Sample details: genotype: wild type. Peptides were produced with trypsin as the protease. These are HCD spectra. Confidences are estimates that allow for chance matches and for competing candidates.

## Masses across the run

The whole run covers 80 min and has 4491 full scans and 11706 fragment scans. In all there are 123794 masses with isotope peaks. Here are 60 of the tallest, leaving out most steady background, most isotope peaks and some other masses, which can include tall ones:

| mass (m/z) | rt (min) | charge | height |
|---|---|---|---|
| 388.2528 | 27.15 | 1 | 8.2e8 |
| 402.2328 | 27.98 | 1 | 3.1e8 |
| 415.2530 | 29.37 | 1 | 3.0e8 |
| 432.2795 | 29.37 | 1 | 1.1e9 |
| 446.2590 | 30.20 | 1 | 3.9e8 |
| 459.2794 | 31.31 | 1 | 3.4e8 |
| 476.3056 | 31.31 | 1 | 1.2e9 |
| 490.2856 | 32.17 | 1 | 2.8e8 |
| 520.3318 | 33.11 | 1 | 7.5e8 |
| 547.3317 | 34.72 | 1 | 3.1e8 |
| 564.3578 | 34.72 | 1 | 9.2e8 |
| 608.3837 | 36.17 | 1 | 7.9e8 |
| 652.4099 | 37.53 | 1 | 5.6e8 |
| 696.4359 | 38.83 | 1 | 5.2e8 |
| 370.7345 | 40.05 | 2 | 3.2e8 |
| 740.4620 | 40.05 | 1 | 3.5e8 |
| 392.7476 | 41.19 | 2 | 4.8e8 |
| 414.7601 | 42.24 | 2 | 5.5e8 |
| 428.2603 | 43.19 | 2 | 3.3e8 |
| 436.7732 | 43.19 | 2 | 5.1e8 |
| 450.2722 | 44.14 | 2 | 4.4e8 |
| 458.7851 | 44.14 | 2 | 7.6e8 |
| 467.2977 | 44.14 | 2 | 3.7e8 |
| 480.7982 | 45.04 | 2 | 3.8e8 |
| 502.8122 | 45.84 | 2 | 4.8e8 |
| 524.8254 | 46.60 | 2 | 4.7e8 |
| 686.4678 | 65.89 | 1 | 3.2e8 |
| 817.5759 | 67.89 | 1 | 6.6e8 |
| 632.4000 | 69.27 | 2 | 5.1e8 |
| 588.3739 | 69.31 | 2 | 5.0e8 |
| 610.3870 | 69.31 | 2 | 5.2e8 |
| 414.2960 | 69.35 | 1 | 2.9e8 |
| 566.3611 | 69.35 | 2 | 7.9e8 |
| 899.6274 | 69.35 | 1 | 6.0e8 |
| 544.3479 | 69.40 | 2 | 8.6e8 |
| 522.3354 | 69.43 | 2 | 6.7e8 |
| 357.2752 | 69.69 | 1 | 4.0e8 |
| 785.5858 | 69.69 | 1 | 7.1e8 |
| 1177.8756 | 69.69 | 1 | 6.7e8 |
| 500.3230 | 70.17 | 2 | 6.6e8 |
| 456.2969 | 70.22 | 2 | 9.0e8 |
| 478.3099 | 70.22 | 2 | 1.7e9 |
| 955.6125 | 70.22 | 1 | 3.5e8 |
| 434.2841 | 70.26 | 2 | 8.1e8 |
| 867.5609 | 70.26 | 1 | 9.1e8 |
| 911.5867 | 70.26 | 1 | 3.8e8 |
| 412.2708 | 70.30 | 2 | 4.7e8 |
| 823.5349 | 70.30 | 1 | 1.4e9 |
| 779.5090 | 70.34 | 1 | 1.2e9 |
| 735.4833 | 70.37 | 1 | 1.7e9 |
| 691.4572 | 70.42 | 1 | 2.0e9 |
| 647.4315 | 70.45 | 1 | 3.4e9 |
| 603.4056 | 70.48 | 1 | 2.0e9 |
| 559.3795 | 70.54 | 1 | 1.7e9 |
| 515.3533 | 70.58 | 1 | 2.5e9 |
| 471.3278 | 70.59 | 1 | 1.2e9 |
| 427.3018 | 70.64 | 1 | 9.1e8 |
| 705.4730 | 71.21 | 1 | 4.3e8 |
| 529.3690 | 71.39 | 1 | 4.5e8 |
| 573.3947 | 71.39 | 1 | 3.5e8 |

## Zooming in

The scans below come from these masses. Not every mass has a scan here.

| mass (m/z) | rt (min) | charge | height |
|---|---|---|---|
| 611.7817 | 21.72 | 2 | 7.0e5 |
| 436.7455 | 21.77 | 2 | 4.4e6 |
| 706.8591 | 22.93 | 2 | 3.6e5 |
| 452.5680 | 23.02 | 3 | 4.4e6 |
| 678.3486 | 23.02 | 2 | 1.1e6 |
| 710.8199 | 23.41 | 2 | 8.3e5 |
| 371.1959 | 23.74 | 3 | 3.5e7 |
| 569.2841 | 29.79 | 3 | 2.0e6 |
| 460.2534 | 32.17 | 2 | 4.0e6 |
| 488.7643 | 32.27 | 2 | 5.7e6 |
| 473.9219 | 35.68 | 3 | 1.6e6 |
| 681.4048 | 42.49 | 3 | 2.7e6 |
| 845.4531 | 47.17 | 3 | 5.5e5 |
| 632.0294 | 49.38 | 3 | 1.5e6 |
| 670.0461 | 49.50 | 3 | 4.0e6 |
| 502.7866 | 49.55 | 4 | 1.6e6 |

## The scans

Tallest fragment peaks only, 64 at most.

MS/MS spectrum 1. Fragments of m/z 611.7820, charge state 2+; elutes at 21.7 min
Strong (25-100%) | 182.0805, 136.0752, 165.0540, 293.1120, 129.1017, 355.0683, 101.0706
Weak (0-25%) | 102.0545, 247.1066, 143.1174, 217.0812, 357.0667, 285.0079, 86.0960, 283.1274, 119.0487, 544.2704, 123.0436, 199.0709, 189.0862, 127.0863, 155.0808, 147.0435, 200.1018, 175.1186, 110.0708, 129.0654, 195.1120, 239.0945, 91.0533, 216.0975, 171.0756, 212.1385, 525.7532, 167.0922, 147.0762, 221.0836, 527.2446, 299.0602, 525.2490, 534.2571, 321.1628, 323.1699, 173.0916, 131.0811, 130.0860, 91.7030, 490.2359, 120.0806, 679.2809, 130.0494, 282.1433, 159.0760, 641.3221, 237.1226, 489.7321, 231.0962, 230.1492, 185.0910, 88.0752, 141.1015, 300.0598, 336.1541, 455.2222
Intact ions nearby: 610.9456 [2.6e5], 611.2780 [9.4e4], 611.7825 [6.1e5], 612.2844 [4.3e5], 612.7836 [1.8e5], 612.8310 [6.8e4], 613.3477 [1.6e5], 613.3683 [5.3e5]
Assignments:
182.0805,y1 +Y
230.1492,b2 +KT
544.2704,b5 +EQG
641.3221,b6 +P
321.1628,b6^2+
293.1120,y2-18
212.1385,b2-18
527.2446,b5-17
282.1433,PPS internal
101.0706,Q immonium
102.0545,E immonium
136.0752,Y immonium
Top hit: KTEQGPPSSEY
ID confidence: favoured

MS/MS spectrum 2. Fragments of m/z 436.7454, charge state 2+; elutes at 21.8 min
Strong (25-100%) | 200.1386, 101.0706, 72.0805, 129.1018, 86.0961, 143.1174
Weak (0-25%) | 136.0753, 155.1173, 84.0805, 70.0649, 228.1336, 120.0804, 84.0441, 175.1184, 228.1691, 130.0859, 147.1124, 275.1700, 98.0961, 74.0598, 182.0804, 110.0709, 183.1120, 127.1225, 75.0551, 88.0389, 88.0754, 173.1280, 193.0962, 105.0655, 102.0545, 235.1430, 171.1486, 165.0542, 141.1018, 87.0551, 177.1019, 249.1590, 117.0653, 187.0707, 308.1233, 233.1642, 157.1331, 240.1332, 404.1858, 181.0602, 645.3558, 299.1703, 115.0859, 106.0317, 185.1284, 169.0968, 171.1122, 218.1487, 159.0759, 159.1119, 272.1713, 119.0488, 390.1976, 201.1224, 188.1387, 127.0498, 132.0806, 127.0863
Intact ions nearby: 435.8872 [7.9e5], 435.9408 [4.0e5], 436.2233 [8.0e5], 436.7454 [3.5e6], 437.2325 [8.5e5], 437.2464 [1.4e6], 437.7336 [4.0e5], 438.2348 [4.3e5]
Assignments:
147.1124,y1 +K
218.1487,y2 +A
275.1700,y3 +G
390.1976,y4 +D
645.3558,y7 +AAL
228.1336,b2 +(+57.02)-AV
299.1703,b3 +A
129.1018,y1-18
130.0859,y1-17
201.1224,y2-17
101.0706,a1
200.1386,a2
143.1174,VA-28 internal
157.1331,AL-28 internal
171.1122,VA internal
185.1284,AL internal
72.0805,V immonium
84.0805,K-17 immonium
86.0961,L/I immonium
88.0389,D immonium
Top hit: (+57.02)-AVAALDGAK
ID confidence: favoured

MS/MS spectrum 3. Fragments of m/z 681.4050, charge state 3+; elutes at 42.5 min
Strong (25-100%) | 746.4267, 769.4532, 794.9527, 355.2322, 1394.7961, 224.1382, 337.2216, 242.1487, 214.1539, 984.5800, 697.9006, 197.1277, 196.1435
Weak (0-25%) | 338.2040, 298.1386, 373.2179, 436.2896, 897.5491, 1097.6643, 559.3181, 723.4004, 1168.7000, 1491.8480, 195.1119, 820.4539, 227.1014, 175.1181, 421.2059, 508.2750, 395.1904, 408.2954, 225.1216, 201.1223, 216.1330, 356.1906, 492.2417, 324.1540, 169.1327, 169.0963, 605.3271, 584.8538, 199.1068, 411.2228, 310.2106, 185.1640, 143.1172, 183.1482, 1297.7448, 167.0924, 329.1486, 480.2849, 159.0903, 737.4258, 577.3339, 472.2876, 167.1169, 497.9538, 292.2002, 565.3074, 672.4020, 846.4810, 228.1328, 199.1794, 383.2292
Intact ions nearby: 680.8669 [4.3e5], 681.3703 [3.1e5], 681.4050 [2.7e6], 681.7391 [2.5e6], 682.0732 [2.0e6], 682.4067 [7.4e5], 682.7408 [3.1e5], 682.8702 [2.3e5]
Assignments:
175.1181,y1 +R
373.2179,y3 +PT
472.2876,y4 +V
559.3181,y5 +S
672.4020,y6 +L
769.4532,y7 +P
897.5491,y8 +K
984.5800,y9 +S
1097.6643,y10 +L
1168.7000,y11 +A
584.8538,y11^2+
1297.7448,y12 +E
1394.7961,y13 +P
697.9006,y13^2+
1491.8480,y14 +P
746.4267,y14^2+
794.9527,y15^2+ +P
242.1487,b2 +QL
355.2322,b3 +L
356.1906,y3-17
228.1328,y4-17^2+
737.4258,y14-18^2+
224.1382,b2-18
225.1216,b2-17
337.2216,b3-18
338.2040,b3-17
436.2896,b4-18
214.1539,a2
167.1169,PP-28 internal
169.1327,VP-28 internal
195.1119,PP internal
197.1277,VP internal
199.1068,PT internal
201.1223,LS internal
216.1330,SK internal
227.1014,PE internal
298.1386,PEA internal
310.2106,LVP internal
324.1540,PPE internal
395.1904,PPEA internal
411.2228,PEAL internal
421.2059,PPPE internal
492.2417,PPPEA internal
508.2750,PPEAL internal
605.3271,PPPEAL internal
Top hit: QLLVPPPEALSKPLSVPTR
ID confidence: secure

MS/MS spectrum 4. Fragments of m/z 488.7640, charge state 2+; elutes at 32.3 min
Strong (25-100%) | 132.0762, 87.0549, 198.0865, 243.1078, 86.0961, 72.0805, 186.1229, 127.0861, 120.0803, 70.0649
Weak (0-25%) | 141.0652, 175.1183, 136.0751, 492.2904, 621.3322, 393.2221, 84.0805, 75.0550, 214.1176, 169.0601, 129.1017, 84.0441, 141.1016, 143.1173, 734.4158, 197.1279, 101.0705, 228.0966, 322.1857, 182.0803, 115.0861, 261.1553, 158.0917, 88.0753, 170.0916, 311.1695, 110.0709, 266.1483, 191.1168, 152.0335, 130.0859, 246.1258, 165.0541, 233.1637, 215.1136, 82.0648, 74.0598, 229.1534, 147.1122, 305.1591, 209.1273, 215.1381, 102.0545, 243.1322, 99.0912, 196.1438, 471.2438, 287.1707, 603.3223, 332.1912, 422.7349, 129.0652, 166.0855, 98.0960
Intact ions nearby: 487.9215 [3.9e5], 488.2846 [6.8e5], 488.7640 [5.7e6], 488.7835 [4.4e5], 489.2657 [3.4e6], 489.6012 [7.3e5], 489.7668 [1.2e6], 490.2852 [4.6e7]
Assignments:
175.1183,y1 +R
322.1857,y2 +F
393.2221,y3 +A
492.2904,y4 +V
621.3322,y5 +E
311.1695,y5^2+
734.4158,y6 +I
243.1078,b2 +(+57.02)-GQ
158.0917,y1-17
305.1591,y2-17
603.3223,y5-18
422.7349,y7-18^2+
87.0549,a1
215.1136,a2
215.1381,IE-28 internal
243.1322,IE internal
72.0805,V immonium
84.0441,E-18 immonium
86.0961,L/I immonium
101.0705,Q immonium
102.0545,E immonium
120.0803,F immonium
Top hit: (+57.02)-GQIEVAFR
ID confidence: favoured

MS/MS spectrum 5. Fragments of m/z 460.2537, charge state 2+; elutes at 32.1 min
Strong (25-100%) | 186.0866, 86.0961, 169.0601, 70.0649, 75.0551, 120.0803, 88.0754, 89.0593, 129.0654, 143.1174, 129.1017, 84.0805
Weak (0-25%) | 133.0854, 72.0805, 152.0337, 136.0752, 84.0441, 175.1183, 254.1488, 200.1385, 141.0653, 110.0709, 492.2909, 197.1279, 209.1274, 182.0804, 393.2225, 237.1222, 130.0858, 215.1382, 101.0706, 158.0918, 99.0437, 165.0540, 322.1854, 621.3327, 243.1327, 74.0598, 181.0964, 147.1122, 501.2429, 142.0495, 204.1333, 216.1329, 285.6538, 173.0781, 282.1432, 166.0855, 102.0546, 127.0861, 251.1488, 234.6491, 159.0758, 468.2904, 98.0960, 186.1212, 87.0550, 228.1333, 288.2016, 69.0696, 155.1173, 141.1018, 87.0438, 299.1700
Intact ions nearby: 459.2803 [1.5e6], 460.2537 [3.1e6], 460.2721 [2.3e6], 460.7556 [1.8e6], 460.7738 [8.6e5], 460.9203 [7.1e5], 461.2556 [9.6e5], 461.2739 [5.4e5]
Assignments:
175.1183,y1 +R
322.1854,y2 +F
393.2225,y3 +A
492.2909,y4 +V
621.3327,y5 +E
186.0866,b2 +GQ
299.1700,b3 +I
169.0601,b2-17
282.1432,b3-17
158.0918,a2
72.0805,V immonium
84.0441,E-18 immonium
86.0961,L/I immonium
101.0706,Q immonium
102.0546,E immonium
120.0803,F immonium
Top hit: GQIEVAFR
ID confidence: secure

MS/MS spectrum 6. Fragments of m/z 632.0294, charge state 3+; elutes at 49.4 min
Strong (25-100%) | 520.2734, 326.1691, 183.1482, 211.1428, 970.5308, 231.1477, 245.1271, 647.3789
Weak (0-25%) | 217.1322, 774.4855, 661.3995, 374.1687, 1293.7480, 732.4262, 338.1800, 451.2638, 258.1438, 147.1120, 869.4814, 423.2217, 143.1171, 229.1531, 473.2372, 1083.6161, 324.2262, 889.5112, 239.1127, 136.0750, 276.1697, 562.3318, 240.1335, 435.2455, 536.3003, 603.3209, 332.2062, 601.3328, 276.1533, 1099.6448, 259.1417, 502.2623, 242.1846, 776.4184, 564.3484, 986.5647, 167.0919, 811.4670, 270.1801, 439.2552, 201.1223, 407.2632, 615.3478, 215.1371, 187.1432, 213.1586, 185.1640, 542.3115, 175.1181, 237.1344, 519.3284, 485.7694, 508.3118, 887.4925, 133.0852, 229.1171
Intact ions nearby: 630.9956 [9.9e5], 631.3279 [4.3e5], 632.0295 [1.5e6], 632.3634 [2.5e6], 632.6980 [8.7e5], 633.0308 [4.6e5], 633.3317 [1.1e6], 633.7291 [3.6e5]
Assignments:
147.1120,y1 +K
276.1533,y2 +E
423.2217,y3 +F
520.2734,y4 +P
732.4262,y6 +VL
869.4814,y7 +H
435.2455,y7^2+
970.5308,y8 +T
485.7694,y8^2+
1083.6161,y9 +I
542.3115,y9^2+
1293.7480,y11 +PL
647.3789,y11^2+
276.1697,b2 +KF
601.3328,b5 +PLD
811.4670,b7 +PL
258.1438,y2-18
502.2623,y4-18
615.3478,y5-18
259.1417,b2-17
324.2262,PLI internal
326.1691,PLD internal
338.1800,THV internal
374.1687,PFE internal
439.2552,LDPL internal
451.2638,ITHV internal
473.2372,FPLD internal
562.3318,PLITH internal
661.3995,PLITHV internal
Top hit: KFPLDPLITHVLPFEK
ID confidence: secure

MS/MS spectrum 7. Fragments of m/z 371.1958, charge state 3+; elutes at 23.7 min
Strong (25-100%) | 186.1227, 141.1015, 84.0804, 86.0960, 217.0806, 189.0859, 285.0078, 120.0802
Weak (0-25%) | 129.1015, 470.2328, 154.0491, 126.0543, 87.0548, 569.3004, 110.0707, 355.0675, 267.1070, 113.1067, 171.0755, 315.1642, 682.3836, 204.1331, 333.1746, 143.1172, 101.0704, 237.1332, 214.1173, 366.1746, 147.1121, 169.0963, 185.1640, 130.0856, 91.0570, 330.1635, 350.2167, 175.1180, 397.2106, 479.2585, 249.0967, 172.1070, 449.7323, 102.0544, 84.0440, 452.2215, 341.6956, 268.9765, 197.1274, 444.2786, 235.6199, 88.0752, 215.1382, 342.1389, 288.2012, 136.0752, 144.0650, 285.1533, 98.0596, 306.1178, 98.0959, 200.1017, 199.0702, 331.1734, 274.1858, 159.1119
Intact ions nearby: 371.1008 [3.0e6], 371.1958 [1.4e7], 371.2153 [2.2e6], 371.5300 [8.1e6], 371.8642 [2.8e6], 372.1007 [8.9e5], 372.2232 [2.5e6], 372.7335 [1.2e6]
Assignments: nothing assigned
Top hit: unknown

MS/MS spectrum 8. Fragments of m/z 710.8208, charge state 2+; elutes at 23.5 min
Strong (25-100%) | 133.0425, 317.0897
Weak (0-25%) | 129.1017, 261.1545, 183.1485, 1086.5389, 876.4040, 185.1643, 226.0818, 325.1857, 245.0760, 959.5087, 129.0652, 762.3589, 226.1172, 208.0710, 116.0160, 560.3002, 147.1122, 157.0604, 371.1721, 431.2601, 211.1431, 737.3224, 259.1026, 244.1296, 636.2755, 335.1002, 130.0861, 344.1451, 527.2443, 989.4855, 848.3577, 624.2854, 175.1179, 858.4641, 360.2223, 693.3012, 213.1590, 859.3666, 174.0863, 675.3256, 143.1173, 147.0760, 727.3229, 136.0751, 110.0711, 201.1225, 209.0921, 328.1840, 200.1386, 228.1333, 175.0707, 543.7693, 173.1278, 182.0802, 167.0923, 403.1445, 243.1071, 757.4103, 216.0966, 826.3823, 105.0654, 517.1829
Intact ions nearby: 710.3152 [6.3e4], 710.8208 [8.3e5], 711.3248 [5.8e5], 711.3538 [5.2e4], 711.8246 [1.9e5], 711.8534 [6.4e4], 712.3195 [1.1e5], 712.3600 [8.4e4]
Assignments:
147.1122,y1 +K
261.1545,y2 +N
360.2223,y3 +V
431.2601,y4 +A
560.3002,y5 +E
675.3256,y6 +D
762.3589,y7 +S
876.4040,y8 +N
989.4855,y9 +L
1086.5389,y10 +P
543.7693,y10^2+
175.0707,b2 +SS
335.1002,b3 +C(+57.02)
129.1017,y1-18
130.0861,y1-17
244.1296,y2-17
157.0604,b2-18
317.0897,b3-18
147.0760,a2
325.1857,PLN internal
371.1721,C(+57.02)PL internal
403.1445,SDEA internal
527.2443,PLNSD internal
133.0425,C(cam) immonium
Top hit: SSC(+57.02)PLNSDEAVNK
ID confidence: secure

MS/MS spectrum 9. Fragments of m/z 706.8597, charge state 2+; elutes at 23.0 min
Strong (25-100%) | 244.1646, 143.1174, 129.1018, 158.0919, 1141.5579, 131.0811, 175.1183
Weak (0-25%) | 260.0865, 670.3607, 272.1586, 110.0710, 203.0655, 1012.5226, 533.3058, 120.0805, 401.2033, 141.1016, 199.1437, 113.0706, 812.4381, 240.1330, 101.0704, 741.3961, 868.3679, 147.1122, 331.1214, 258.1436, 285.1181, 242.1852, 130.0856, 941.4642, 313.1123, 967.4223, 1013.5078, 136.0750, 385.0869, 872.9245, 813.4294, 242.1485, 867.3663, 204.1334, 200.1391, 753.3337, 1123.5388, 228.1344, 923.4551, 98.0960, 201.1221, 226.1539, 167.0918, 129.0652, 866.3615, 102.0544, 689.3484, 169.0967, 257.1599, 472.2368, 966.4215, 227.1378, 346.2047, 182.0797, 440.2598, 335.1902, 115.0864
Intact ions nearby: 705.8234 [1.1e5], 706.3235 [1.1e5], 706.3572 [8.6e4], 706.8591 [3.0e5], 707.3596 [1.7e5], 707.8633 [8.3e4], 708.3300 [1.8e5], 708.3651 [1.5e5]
Assignments:
175.1183,y1 +R
533.3058,y5
670.3607,y6 +H
741.3961,y7 +A
812.4381,y8 +A
941.4642,y9 +E
1012.5226,y10 +A
1141.5579,y11 +E
272.1586,b2 +(+57.02)-TI
401.2033,b3 +E
472.2368,b4 +A
158.0919,y1-17
923.4551,y9-18
1123.5388,y11-18
131.0811,a1
244.1646,a2
201.1221,TV internal
240.1330,GTV-18 internal
258.1436,GTV internal
102.0544,E immonium
110.0710,H immonium
Top hit: (+57.02)-TIEAEAAHGTVTR
ID confidence: uncertain

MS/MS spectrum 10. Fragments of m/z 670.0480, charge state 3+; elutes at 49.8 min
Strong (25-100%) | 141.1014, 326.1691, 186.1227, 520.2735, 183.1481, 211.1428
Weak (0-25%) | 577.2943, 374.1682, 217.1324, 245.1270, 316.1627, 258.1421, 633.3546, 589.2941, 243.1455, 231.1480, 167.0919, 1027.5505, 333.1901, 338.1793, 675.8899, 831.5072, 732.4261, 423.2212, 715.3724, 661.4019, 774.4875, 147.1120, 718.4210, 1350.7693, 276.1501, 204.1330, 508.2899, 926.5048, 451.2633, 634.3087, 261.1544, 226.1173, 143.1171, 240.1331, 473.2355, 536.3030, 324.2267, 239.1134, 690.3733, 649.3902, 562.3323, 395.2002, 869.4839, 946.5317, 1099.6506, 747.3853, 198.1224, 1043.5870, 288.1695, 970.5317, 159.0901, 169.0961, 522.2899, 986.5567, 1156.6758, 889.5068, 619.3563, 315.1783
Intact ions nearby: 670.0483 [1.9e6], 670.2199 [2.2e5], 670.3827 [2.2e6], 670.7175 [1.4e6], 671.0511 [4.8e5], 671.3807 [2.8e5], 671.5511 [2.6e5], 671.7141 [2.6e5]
Relative to scan 6, this peptide measures about 114.06 Da heavier. Recurring here: scan 6's y1, y2, y3, y4, y6, y7 and y8.
Assignments:
147.1120,y1 +K
276.1501,y2 +E
423.2212,y3 +F
520.2735,y4 +P
633.3546,y5 +L
732.4261,y6 +V
869.4839,y7 +H
970.5317,y8 +T
258.1421,y2-18
Top hit: K(+114.03)FPLDPLITHVLPFEK
ID confidence: probable

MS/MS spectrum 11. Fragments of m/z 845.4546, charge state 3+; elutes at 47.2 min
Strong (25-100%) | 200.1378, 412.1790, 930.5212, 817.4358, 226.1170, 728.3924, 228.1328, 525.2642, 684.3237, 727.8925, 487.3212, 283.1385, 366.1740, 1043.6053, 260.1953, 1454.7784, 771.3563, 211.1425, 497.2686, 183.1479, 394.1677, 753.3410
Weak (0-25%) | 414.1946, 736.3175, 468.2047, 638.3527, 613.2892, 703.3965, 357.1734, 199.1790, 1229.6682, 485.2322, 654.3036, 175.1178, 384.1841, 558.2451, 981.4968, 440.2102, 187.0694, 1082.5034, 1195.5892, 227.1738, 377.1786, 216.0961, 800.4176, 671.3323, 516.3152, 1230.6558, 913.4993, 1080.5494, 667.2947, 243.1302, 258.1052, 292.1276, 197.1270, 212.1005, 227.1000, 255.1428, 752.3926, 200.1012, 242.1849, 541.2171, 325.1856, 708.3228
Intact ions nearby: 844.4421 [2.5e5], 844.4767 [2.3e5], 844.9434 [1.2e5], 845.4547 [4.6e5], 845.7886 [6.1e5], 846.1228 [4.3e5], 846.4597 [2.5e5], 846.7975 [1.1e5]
Assignments:
260.1953,y2 +IK
487.3212,y4 +NI
703.3965,y6 +TD
817.4358,y7 +N
930.5212,y8 +I
1043.6053,y9 +I
1229.6682,y11 +GE
1454.7784,y14 +PGA
727.8925,y14^2+
228.1328,b2 +(+57.02)-GI
357.1734,b3 +E
414.1946,b4 +G
485.2322,b5 +A
613.2892,b6 +Q
684.3237,b7 +A
771.3563,b8 +S
981.4968,b10 +PL
1080.5494,b11 +V
242.1849,y2-18
800.4176,y7-17
913.4993,y8-17
667.2947,b7-17
753.3410,b8-18
200.1378,a2
183.1479,PL-28 internal
187.0694,EG internal
197.1270,VP internal
199.1790,II-28 internal
200.1012,AQ internal
211.1425,PL internal
216.0961,NT internal
226.1170,PGA internal
227.1738,II internal
243.1302,IE internal
258.1052,EGA internal
283.1385,PGAG internal
325.1856,VPGA internal
384.1841,QASP internal
412.1790,PGAGE internal
525.2642,PGAGEI internal
728.3924,y14^2+ iso1
Top hit: (+57.02)-GIEGAQASPLVPGAGEIINTDNIIK
ID confidence: favoured

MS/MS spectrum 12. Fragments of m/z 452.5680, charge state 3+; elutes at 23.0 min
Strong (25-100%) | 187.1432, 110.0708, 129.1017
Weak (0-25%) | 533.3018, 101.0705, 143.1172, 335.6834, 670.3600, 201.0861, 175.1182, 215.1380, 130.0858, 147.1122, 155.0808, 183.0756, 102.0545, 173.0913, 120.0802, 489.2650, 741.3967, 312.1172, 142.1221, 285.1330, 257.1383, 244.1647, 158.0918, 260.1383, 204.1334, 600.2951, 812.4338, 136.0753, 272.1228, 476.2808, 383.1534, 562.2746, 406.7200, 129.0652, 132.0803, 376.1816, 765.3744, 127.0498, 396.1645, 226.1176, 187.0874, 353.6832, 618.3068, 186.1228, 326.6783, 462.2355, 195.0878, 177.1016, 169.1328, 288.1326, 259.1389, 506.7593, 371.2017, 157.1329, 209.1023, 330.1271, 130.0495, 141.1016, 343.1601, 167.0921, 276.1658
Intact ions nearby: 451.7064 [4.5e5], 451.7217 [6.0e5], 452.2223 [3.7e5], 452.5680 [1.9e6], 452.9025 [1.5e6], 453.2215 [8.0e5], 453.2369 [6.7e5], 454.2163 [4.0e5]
Assignments:
175.1182,y1 +R
276.1658,y2 +T
476.2808,y4 +TV
533.3018,y5 +G
670.3600,y6 +H
335.6834,y6^2+
741.3967,y7 +A
371.2017,y7^2+
812.4338,y8 +A
406.7200,y8^2+
506.7593,y10^2+ +AE
215.1380,b2 +TI
158.0918,y1-17
259.1389,y2-17
326.6783,y6-18^2+
462.2355,y9-18^2+
562.2746,y11-18^2+
187.1432,a2
167.0921,HG-28 internal
173.0913,EA-28 internal
183.0756,EA-18 internal
195.0878,HG internal
201.0861,EA internal
209.1023,AH internal
272.1228,AEA internal
312.1172,EAE-18 internal
330.1271,EAE internal
343.1601,AEAA internal
102.0545,E immonium
110.0708,H immonium
Top hit: TIEAEAAHGTVTR
ID confidence: secure

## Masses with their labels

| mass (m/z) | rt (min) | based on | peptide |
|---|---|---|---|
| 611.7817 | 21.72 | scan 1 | KTEQGPPSSEY (uncertain) |
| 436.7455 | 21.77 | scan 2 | (+57.02)-AVAALDGAK (uncertain) |
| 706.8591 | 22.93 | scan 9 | (+57.02)-TIEAEAAHGTVTR (uncertain) |
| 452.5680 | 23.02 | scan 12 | TIEAEAAHGTVTR |
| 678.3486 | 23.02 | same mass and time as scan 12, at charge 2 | TIEAEAAHGTVTR |
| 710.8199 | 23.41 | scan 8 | SSC(+57.02)PLNSDEAVNK |
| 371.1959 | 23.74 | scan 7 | unassigned |
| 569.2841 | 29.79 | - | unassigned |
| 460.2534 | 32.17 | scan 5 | GQIEVAFR |
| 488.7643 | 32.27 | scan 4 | (+57.02)-GQIEVAFR (uncertain) |
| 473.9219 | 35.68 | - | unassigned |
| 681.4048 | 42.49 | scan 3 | QLLVPPPEALSKPLSVPTR |
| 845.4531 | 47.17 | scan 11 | (+57.02)-GIEGAQASPLVPGAGEIINTDNIIK (uncertain) |
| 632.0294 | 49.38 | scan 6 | KFPLDPLITHVLPFEK |
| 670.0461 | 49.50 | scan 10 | K(+114.03)FPLDPLITHVLPFEK |
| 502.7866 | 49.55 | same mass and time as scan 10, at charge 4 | K(+114.03)FPLDPLITHVLPFEK |